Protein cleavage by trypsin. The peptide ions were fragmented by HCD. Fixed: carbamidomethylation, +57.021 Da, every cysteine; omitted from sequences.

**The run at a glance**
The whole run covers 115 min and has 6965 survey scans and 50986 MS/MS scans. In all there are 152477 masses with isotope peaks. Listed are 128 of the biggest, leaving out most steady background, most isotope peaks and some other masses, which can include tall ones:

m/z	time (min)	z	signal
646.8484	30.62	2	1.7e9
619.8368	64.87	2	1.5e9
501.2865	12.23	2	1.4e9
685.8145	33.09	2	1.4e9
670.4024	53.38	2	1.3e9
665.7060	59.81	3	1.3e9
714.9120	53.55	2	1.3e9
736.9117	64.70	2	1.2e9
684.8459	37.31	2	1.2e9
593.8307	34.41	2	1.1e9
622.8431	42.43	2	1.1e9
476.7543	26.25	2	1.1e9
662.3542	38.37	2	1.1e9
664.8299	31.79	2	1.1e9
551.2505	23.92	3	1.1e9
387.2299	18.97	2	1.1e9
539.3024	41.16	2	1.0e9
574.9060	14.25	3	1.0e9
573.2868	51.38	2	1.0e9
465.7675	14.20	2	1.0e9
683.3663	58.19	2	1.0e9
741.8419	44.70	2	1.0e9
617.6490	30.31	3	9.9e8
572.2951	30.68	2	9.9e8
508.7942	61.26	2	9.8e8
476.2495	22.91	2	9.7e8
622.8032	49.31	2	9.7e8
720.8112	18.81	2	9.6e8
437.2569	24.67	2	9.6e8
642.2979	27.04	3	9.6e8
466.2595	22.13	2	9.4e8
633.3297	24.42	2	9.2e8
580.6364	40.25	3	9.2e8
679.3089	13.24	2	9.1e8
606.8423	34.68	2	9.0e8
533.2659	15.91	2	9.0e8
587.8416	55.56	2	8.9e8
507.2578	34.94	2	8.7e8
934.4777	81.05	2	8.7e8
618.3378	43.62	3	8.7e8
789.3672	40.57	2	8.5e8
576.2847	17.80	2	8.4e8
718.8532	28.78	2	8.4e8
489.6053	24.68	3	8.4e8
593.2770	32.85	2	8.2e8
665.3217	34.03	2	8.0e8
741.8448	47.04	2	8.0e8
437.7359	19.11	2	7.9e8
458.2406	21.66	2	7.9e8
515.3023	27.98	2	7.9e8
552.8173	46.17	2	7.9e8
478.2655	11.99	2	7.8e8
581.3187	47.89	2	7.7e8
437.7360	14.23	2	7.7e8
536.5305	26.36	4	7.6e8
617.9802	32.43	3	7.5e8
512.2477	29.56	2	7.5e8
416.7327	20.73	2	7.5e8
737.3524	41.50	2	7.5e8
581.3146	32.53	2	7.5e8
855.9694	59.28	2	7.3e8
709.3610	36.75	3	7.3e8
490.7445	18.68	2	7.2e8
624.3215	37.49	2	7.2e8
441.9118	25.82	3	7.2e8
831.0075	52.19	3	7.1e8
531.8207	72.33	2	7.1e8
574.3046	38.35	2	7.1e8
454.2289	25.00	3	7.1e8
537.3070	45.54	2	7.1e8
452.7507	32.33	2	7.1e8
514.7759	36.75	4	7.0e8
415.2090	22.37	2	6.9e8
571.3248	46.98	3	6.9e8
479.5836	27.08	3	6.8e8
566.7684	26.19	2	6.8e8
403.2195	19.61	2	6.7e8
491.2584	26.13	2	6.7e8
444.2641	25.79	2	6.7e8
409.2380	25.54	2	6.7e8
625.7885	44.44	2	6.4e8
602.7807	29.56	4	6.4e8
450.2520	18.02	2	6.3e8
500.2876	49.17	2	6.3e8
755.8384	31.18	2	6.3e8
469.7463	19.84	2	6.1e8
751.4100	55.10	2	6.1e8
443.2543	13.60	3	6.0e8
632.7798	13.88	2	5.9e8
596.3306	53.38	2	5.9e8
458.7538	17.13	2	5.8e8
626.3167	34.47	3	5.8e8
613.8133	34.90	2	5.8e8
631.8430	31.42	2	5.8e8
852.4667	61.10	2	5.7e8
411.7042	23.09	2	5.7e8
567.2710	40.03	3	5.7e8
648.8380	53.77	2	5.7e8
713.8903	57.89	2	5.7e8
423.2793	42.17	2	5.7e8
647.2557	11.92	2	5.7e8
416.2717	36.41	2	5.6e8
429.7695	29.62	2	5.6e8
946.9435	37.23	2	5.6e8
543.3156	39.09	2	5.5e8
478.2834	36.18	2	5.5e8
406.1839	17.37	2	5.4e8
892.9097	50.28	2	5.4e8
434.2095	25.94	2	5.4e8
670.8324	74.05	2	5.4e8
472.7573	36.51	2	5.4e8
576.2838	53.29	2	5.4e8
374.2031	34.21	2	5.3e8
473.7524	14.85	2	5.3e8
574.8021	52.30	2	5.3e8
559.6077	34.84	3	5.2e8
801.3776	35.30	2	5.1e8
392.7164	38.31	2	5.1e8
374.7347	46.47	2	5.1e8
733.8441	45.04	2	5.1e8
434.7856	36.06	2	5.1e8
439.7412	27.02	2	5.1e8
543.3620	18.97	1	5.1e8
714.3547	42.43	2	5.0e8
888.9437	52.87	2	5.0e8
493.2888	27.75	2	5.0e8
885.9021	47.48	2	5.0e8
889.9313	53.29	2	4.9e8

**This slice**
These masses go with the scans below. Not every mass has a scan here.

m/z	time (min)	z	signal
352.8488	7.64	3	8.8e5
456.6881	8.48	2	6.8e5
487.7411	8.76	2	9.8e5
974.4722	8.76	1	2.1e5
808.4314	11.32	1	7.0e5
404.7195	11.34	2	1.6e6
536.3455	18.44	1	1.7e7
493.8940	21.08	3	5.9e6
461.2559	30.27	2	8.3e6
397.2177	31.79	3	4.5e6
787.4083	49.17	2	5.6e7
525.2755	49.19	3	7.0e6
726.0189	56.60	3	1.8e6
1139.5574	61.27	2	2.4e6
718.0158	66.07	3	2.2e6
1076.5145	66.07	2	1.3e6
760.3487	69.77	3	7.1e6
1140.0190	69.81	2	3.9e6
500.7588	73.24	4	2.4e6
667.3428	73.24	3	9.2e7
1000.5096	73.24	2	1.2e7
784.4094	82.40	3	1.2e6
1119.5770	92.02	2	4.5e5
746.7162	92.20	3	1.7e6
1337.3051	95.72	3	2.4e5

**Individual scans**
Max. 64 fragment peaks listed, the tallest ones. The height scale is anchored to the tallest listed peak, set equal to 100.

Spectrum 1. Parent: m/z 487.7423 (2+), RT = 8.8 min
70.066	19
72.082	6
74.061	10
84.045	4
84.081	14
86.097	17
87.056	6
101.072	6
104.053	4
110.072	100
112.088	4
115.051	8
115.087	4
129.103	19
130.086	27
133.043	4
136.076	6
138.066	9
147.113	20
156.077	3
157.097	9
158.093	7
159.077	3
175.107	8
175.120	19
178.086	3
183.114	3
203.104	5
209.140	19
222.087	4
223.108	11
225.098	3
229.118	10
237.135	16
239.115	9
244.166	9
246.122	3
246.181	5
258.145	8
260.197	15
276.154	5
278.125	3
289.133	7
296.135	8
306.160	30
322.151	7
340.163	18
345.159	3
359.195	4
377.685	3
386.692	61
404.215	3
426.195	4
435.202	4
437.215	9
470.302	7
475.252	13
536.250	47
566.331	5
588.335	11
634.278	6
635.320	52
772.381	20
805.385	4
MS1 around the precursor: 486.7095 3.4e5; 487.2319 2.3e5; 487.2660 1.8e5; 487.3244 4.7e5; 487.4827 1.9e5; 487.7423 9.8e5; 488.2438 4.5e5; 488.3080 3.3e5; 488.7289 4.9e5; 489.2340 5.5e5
Interpreted peaks:
ion	m/z
y1 +R	175.120
y2 +M	306.160
y3 +E	435.202
y4 +T	536.250
y5 +V	635.320
y6 +H	772.381
y6^2	386.692
y7^2 +T	437.215
b2 +TT	203.104
b3 +H	340.163
y1-NH3	158.093
y2-NH3	289.133
y6-H2O^2	377.685
b3-H2O	322.151
a1	74.061
a2	175.107
HV-CO internal	209.140
HV internal	237.135
TH internal	239.115
imm(V)	72.082
imm(E-H2O)	84.045
imm(M)	104.053
imm(H)	110.072
imm(R-NH3)	112.088
Rank 1: TTHVTEMR (99%)

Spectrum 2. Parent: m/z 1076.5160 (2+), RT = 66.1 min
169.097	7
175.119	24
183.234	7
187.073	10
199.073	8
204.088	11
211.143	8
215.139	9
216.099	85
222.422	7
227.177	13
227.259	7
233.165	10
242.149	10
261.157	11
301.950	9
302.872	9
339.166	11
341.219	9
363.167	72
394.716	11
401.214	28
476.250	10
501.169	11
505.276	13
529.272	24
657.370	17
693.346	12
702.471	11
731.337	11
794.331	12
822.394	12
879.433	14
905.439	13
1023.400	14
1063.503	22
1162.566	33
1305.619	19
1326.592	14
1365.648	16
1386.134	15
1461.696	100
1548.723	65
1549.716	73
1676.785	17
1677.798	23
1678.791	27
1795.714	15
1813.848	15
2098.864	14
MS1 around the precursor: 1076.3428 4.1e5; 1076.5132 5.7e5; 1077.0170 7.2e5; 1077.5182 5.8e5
Interpreted peaks:
ion	m/z
y1 +R	175.119
y3 +PE	401.214
y4 +Q	529.272
y8	1063.503
y9 +V	1162.566
y12 +PAM	1461.696
y13 +S	1548.723
y14 +Q	1676.785
b2 +TN	216.099
b3 +F	363.167
b4 +L	476.250
b2-NH3	199.073
PA internal	169.097
FL-CO internal	233.165
LQ internal	242.149
FL internal	261.157
y13 iso1	1549.716
y14 iso1	1677.798
y14 iso2	1678.791
Rank 1: TNFLQSPAMVNAWYQPER (99%)

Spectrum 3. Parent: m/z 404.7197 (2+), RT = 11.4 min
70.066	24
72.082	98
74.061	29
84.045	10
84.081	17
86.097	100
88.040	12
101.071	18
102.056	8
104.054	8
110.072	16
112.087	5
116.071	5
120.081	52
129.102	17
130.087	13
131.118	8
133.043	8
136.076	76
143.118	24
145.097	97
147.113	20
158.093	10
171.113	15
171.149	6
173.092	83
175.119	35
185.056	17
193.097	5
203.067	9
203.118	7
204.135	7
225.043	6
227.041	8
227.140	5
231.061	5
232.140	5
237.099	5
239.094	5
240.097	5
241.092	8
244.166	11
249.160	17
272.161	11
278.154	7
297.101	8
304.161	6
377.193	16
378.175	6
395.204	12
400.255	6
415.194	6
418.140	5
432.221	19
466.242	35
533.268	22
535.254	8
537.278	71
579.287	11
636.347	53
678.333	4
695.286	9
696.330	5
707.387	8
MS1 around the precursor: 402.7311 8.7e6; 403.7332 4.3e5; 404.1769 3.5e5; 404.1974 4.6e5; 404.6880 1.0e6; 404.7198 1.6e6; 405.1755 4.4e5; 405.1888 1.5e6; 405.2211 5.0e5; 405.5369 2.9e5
Interpreted peaks:
ion	m/z
y1 +R	175.119
y3 +GY	395.204
y4 +A	466.242
y5 +A	537.278
y6 +V	636.347
y7 +A	707.387
b2 +TA	173.092
b3 +V	272.161
y1-NH3	158.093
y3-H2O	377.193
y3-NH3	378.175
a1	74.061
a2	145.097
a3	244.166
AV-CO internal	143.118
AV internal	171.113
imm(V)	72.082
imm(R-NH3)	112.087
imm(Y)	136.076
Rank 1: TAVAAGYR (99%)

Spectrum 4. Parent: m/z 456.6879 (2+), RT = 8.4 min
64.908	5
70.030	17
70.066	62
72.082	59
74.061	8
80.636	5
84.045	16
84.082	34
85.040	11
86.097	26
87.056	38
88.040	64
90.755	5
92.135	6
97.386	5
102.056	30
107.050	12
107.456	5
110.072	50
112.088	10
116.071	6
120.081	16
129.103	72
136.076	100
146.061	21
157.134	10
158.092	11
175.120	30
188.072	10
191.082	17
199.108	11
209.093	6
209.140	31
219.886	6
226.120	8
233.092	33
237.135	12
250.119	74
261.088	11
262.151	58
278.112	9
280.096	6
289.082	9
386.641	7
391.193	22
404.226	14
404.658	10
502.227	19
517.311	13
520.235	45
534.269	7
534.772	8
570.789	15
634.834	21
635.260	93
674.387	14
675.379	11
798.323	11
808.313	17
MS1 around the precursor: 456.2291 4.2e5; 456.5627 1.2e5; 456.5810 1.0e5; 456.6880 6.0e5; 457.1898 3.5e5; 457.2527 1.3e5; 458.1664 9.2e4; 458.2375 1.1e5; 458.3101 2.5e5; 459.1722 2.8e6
Interpreted peaks:
ion	m/z
y1 +R	175.120
y2 +S	262.151
y3 +E	391.193
y4 +E	520.235
y5 +D	635.260
y6 +Y	798.323
b2 +NY	278.112
y1-NH3	158.092
y4-H2O	502.227
b2-NH3	261.088
a1	87.056
a2	250.119
imm(E-H2O)	84.045
imm(D)	88.040
imm(E)	102.056
imm(R-NH3)	112.088
imm(Y)	136.076
Rank 1: NYDEESR (99%)

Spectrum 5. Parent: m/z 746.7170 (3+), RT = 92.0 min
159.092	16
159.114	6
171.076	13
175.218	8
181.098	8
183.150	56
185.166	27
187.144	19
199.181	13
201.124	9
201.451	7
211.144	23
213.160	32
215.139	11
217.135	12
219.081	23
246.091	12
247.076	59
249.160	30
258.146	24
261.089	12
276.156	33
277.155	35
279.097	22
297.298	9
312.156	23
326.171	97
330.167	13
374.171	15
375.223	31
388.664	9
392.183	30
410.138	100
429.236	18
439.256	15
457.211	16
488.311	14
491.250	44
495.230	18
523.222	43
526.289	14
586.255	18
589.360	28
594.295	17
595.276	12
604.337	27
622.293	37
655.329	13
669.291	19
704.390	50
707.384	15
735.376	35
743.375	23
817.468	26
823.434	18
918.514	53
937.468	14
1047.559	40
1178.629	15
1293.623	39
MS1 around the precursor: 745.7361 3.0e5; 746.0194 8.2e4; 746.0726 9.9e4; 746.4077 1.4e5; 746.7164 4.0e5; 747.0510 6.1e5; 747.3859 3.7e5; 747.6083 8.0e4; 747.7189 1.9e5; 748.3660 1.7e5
Interpreted peaks:
ion	m/z
y2 +EK	276.156
y3 +V	375.223
y4 +L	488.311
y5 +T	589.360
y6 +D	704.390
y7 +I	817.468
y8 +T	918.514
y9 +E	1047.559
y11 +DM	1293.623
b2 +MD	247.076
b3 +Y	410.138
b4 +I	523.222
b5 +V	622.293
b6 +L	735.376
y2-H2O	258.146
y13-H2O^2	743.375
a2	219.081
a4	495.230
a5	594.295
a6	707.384
LP-CO internal	183.150
IV-CO internal	185.166
TI-CO internal	187.144
LP internal	211.144
IV internal	213.160
TI internal	215.139
YI-CO internal	249.160
ME internal	261.089
YI internal	277.155
DY internal	279.097
TID-H2O internal	312.156
PID internal	326.171
TID internal	330.167
DYI internal	392.183
DTLV internal	429.236
LPID internal	439.256
PIDM internal	457.211
DYIV internal	491.250
PIDME internal	586.255
Rank 1: MDYIVLPIDMETIDTLVEK (99%)

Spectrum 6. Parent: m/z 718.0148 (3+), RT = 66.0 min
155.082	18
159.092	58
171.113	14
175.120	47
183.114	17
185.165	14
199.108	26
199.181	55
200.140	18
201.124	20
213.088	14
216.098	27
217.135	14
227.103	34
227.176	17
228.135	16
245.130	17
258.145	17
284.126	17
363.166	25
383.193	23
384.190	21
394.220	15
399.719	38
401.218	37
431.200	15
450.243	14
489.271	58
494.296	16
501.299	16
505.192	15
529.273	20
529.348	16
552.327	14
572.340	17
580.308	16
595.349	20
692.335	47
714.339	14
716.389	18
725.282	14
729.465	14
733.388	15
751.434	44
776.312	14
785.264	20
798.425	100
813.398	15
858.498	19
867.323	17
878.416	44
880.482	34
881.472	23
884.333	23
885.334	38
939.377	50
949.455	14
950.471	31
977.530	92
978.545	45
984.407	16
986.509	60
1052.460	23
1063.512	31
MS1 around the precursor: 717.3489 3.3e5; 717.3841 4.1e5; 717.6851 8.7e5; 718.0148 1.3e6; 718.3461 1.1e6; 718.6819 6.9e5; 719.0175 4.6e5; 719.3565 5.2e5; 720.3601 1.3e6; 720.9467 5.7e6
Same neutral mass as scan 2, at another charge and at about the same time. Recurring here: scan 2's b2, b3, y1, y3, y4 and y8.
Interpreted peaks:
ion	m/z
y1 +R	175.120
y3 +PE	401.218
y4 +Q	529.273
y5 +Y	692.335
y6 +W	878.416
y7 +A	949.455
y8 +N	1063.512
b2 +TN	216.098
b3 +F	363.166
y3-NH3	384.190
y6-NH3^2	431.200
imm(W)	159.092
Rank 1: TNFLQSPAMVNAWYQPER (99%)

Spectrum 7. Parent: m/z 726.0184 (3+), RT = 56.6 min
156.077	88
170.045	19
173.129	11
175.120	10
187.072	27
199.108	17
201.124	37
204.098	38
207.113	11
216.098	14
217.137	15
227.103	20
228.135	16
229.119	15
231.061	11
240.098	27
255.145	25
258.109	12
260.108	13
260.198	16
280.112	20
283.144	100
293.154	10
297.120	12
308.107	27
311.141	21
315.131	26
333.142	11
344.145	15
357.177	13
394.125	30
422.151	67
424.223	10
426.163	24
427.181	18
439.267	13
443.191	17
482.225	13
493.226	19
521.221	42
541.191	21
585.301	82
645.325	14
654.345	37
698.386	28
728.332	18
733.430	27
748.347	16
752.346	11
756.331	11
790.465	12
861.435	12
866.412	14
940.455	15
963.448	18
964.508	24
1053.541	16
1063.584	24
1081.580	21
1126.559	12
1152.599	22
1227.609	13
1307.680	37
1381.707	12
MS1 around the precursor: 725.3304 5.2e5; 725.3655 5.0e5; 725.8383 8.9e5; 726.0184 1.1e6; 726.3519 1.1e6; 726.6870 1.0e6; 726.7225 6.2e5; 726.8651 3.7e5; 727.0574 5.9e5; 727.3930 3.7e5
Interpreted peaks:
ion	m/z
y1 +H	156.077
y2 +V	255.145
y4 +AL	439.267
y7 +THL	790.465
y9 +YQ	1081.580
y11 +PE	1307.680
y11^2	654.345
b2 +FY	311.141
b3 +D	426.163
b4 +D	541.191
y9-H2O	1063.584
y11-H2O^2	645.325
a2	283.144
DDL internal	344.145
YDD internal	394.125
PEYQTH internal	756.331
Rank 1: FYDDLTNPEYQTHLALVH (99%)

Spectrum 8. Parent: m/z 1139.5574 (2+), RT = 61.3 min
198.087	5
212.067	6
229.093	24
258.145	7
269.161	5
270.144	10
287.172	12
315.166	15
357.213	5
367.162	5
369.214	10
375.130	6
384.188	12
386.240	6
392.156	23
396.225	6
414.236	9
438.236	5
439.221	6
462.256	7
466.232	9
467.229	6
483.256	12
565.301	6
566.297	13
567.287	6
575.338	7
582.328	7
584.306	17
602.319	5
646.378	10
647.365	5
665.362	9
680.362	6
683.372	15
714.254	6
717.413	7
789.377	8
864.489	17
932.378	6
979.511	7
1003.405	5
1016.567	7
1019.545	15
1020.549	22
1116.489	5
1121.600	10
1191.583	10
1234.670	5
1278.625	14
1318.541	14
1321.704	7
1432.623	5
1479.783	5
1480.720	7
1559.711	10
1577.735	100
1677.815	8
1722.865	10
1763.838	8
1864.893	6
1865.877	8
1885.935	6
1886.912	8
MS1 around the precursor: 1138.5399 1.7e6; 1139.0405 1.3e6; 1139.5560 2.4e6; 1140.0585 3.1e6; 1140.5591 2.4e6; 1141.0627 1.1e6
Interpreted peaks:
ion	m/z
y4	462.256
y5 +L	575.338
y6 +A	646.378
y7 +A	717.413
y8 +F	864.489
y9 +D	979.511
y11 +PD	1191.583
y12 +S	1278.625
y15 +PSD	1577.735
y15^2	789.377
y17 +SV	1763.838
y18 +T	1864.893
b4	315.166
b5 +V	414.236
b7 +TS	602.319
y3-H2O	357.213
y15-H2O	1559.711
b3-H2O	198.087
b5-H2O	396.225
b7-H2O	584.306
b8-H2O	683.372
a4	287.172
a5	386.240
TGV internal	258.145
Rank 1: GTGVVTSVPSDSPDDFAALSDLK (99%)
Probable second peptide in the scan: NNYYGGESASLTPLEQLYEK, charge 2, m/z 1138.54; its peaks: b2 229.093, b3 392.156, y3 439.221, y5 680.362, y8 1019.545

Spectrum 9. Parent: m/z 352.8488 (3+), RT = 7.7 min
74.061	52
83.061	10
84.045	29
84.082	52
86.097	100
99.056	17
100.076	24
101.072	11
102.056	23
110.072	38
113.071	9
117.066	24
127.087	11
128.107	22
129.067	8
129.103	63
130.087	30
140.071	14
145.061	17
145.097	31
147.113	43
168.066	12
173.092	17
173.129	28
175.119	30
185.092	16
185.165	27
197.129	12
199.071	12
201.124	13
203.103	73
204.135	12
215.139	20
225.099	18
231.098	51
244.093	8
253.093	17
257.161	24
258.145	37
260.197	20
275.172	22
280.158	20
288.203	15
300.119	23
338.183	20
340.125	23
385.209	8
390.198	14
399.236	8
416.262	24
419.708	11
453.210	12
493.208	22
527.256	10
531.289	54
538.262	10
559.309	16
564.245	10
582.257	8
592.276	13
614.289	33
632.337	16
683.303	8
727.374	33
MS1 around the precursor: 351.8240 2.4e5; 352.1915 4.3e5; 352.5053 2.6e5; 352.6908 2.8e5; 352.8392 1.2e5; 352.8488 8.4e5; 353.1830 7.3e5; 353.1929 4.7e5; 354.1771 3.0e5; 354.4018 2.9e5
Interpreted peaks:
ion	m/z
y1 +K	147.113
y1^2	74.061
y2 +Q	275.172
y3 +D	390.198
y4 +H	527.256
y5 +S	614.289
y6 +L	727.374
b2 +VT	201.124
y1-H2O	129.103
y1-NH3	130.087
y2-H2O	257.161
y2-NH3	258.145
y7-H2O^2	419.708
a2	173.129
LSH internal	338.183
SHD internal	340.125
LSHD internal	453.210
imm(E-H2O)	84.045
imm(K-NH3)	84.082
imm(L/I)	86.097
imm(Q)	101.072
imm(E)	102.056
imm(H)	110.072
Rank 1: VTELSHDQK (99%)

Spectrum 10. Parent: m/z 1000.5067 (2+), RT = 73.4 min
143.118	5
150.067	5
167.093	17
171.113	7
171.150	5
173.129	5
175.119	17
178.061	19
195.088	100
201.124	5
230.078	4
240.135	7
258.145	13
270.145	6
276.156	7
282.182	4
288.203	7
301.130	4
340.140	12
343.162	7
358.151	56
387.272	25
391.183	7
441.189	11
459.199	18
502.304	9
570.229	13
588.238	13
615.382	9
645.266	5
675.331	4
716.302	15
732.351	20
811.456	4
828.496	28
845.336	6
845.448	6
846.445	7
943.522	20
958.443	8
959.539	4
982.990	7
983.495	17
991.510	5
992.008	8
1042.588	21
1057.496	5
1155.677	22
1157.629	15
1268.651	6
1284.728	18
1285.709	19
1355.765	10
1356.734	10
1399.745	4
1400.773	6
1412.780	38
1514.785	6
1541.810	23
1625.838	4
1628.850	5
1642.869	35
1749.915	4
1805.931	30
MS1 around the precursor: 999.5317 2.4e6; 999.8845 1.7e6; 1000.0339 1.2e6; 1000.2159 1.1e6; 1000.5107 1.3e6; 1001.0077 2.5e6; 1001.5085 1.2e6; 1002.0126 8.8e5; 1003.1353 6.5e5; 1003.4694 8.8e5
Interpreted peaks:
ion	m/z
y1 +R	175.119
y2 +I	288.203
y3 +V	387.272
y4 +D	502.304
y5 +L	615.382
y7 +NV	828.496
y8 +D	943.522
y9 +V	1042.588
y10 +L	1155.677
y11 +E	1284.728
y12 +A	1355.765
y13 +G	1412.780
y14 +E	1541.810
y15 +T	1642.869
y16 +Y	1805.931
b2 +GH	195.088
b3 +Y	358.151
b4 +T	459.199
b5 +E	588.238
b6 +G	645.266
b7 +A	716.302
b8 +E	845.336
b10 +LV	1057.496
y15-NH3	1625.838
b3-H2O	340.140
b4-H2O	441.189
b5-H2O	570.229
a2	167.093
prec-H2O^2	991.510
DN internal	230.078
HY internal	301.130
prec-H2O^2 iso1	992.008
Rank 1: GHYTEGAELVDNVLDVIR (99%)

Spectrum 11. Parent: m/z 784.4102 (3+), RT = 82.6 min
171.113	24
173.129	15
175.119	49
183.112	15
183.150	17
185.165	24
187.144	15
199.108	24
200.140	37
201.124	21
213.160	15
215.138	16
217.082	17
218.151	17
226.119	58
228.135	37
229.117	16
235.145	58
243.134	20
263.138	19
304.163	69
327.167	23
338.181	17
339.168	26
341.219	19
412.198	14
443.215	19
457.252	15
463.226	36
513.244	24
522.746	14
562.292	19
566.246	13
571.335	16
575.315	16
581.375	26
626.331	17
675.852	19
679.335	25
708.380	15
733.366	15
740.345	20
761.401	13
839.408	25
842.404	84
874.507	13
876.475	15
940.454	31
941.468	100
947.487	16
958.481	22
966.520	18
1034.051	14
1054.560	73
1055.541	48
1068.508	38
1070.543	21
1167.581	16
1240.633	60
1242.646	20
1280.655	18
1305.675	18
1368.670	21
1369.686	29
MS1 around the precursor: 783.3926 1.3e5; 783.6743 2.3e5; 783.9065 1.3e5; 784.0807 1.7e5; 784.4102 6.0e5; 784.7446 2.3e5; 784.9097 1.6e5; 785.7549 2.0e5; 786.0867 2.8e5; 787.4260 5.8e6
Interpreted peaks:
ion	m/z
y1 +R	175.119
y2 +Y	338.181
y5 +ECI	740.345
y6 +V	839.408
y7 +T	940.454
y8 +Q	1068.508
y9 +V	1167.581
y10 +L	1280.655
y12^2 +QI	761.401
b9	1070.543
b16-H2O^2	941.468
LVQ internal	341.219
Rank 1: LKPDDYPQILVQTVECIYR as its M+1 isotope (99%)

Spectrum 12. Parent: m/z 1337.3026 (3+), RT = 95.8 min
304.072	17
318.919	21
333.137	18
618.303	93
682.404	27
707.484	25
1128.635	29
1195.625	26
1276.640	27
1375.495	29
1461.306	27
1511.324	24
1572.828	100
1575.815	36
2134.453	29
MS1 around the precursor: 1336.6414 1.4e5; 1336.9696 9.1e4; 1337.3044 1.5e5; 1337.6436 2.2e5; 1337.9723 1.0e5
Interpreted peaks:
ion	m/z
y5	618.303
y10	1128.635
y14	1572.828
b11	1276.640
Rank 1: QFEWSPTSTVLAYYSECTDAVPAEFGLLQVPSMQR as its M+2 isotope (60%)

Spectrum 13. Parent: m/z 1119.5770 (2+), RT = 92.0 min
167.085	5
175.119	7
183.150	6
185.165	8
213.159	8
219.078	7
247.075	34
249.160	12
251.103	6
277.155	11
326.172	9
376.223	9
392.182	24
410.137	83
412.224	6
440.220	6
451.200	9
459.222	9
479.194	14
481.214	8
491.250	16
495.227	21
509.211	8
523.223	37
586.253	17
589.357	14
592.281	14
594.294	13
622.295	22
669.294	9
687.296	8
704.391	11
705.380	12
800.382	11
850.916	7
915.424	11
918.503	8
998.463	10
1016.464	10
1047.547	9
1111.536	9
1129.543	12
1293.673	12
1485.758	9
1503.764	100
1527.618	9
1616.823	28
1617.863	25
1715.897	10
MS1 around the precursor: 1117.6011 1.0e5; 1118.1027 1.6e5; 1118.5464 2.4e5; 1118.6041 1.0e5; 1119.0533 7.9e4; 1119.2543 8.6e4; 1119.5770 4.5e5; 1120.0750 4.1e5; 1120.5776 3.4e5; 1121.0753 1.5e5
The same neutral mass as scan 5, at another charge and at about the same time. Shared peaks include that scan's b2, b3, b4, b5, y5, y6, y8 and y9.
Interpreted peaks:
ion	m/z
y5	589.357
y6 +D	704.391
y8 +TI	918.503
y9 +E	1047.547
y13	1503.764
y14 +L	1616.823
y15 +V	1715.897
b2 +MD	247.075
b3 +Y	410.137
b4 +I	523.223
b5 +V	622.295
y13-H2O	1485.758
a2	219.078
a4	495.227
a5	594.294
IV-CO internal	185.165
IV internal	213.159
YI-CO internal	249.160
YI internal	277.155
PID internal	326.172
YIV internal	376.223
DYI internal	392.182
DYIV internal	491.250
PIDME internal	586.253
Rank 1: MDYIVLPIDMETIDTLVEK (90%)

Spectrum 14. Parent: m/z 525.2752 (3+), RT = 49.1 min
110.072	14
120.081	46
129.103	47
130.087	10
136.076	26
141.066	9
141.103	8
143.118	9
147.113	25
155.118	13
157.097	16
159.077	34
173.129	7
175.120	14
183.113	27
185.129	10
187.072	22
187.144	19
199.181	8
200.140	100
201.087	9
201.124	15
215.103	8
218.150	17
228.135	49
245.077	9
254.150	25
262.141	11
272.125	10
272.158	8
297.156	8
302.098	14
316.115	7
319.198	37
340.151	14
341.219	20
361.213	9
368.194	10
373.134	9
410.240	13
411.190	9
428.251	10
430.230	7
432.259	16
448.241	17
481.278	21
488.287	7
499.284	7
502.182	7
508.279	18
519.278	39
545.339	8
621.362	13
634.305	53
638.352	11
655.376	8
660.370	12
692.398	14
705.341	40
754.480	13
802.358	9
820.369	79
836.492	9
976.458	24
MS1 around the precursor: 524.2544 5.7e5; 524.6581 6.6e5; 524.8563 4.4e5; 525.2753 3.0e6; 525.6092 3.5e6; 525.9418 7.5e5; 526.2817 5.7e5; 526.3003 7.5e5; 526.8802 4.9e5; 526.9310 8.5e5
Interpreted peaks:
ion	m/z
y1 +K	147.113
y2 +A	218.150
y3 +T	319.198
y4 +E	448.241
y5 +A	519.278
y6 +D	634.305
y7 +A	705.341
y8 +D	820.369
y10 +GV	976.458
b2 +NI	228.135
b3 +L	341.219
b4 +S	428.251
b5 +A	499.284
b7 +VG	655.376
y1-H2O	129.103
y1-NH3	130.087
y2-NH3	201.124
y4-H2O	430.230
y8-H2O	802.358
b4-H2O	410.240
b5-H2O	481.278
b7-NH3	638.352
a2	200.140
SA-H2O internal	141.066
VG internal	157.097
SA internal	159.077
DA internal	187.072
AE internal	201.087
VD internal	215.103
GVD internal	272.125
DAD internal	302.098
DAE internal	316.115
DADA internal	373.134
Rank 1: NILSAVGVDADAETAK (99%)

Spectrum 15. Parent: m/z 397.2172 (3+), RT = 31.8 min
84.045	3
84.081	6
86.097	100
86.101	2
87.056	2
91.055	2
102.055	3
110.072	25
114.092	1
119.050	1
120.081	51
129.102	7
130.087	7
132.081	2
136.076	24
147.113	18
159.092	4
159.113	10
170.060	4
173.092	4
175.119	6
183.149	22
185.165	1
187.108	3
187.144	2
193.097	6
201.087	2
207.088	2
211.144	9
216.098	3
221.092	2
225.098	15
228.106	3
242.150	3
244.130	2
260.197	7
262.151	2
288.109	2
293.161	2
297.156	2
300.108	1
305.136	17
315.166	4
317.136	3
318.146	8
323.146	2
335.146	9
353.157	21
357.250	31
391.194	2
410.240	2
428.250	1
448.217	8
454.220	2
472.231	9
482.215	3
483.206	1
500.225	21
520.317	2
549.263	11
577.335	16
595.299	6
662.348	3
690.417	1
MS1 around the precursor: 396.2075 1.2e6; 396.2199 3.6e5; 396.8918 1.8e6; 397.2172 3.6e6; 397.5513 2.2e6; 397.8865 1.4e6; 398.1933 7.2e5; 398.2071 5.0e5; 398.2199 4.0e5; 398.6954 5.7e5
Interpreted peaks:
ion	m/z
y1 +K	147.113
y2 +I	260.197
y3 +P	357.250
y4 +Y	520.317
y5 +G	577.335
y6 +I	690.417
b2 +HS	225.098
b3 +Q	353.157
b4 +F	500.225
y1-H2O	129.102
y1-NH3	130.087
b2-H2O	207.088
b3-H2O	335.146
b4-H2O	482.215
b5-H2O	595.299
a4	472.231
PI-CO internal	183.149
GY-CO internal	193.097
PI internal	211.144
SQ internal	216.098
GY internal	221.092
GYP internal	318.146
imm(Q-NH3)	84.045
imm(K-NH3)	84.081
imm(L/I)	86.097
imm(H)	110.072
imm(F)	120.081
imm(Y)	136.076
Rank 1: HSQFIGYPIK (99%)

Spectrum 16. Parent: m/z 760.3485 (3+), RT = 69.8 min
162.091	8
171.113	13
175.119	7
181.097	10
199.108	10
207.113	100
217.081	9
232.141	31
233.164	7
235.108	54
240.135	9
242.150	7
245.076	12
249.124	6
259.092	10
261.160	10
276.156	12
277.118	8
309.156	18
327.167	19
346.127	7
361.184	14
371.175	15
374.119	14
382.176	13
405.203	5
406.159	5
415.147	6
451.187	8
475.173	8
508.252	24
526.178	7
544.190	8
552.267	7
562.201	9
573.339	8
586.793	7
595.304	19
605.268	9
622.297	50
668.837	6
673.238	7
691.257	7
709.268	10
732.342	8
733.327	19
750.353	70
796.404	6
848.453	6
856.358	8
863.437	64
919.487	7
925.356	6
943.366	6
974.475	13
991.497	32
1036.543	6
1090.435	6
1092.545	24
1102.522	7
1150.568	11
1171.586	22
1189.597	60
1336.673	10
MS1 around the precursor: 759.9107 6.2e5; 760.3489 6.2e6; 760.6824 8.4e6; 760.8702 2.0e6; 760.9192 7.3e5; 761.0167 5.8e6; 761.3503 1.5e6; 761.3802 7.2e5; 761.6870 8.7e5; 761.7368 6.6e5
Interpreted peaks:
ion	m/z
y1 +R	175.119
y2 +G	232.141
y3 +E	361.184
y3^2	181.097
y4 +F	508.252
y5 +N	622.297
y6 +Q	750.353
y7 +L	863.437
y8 +Q	991.497
y9 +T	1092.545
y10 +P	1189.597
y10^2	595.304
y11 +F	1336.673
y11^2	668.837
b2 +SF	235.108
b3 +F	382.176
b8	943.366
b9 +F	1090.435
y5-NH3	605.268
y6-H2O	732.342
y6-NH3	733.327
y8-NH3	974.475
y10-H2O	1171.586
y10-NH3^2	586.793
b8-H2O	925.356
a2	207.113
PT-CO internal	171.113
PT internal	199.108
TD internal	217.081
QL internal	242.150
DE internal	245.076
EF-CO internal	249.124
EE internal	259.092
EF internal	277.118
PTQ-H2O internal	309.156
PTQ internal	327.167
TDE internal	346.127
DEE internal	374.119
EEF internal	406.159
Rank 1: SFFSTDEEFPTQLQNFEGR (99%)

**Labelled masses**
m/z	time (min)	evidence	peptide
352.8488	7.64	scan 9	VTELSHDQK
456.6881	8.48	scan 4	NYDEESR
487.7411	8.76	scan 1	TTHVTEMR
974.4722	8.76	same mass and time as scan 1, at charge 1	TTHVTEMR
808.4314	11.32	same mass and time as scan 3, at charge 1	TAVAAGYR
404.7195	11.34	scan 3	TAVAAGYR
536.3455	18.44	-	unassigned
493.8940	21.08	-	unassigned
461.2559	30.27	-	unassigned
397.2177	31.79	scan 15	HSQFIGYPIK
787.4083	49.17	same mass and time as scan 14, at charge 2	NILSAVGVDADAETAK
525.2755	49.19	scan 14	NILSAVGVDADAETAK
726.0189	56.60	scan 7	FYDDLTNPEYQTHLALVH
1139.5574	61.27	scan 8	GTGVVTSVPSDSPDDFAALSDLK
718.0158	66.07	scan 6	TNFLQSPAMVNAWYQPER
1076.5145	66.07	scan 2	TNFLQSPAMVNAWYQPER
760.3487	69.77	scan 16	SFFSTDEEFPTQLQNFEGR
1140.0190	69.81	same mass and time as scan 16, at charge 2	SFFSTDEEFPTQLQNFEGR
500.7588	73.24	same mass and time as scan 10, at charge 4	GHYTEGAELVDNVLDVIR
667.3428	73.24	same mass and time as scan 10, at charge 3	GHYTEGAELVDNVLDVIR
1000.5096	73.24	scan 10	GHYTEGAELVDNVLDVIR
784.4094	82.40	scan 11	LKPDDYPQILVQTVECIYR as its M+1 isotope
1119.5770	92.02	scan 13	MDYIVLPIDMETIDTLVEK
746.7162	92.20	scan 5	MDYIVLPIDMETIDTLVEK
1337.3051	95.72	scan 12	QFEWSPTSTVLAYYSECTDAVPAEFGLLQVPSMQR as its M+2 isotope (uncertain)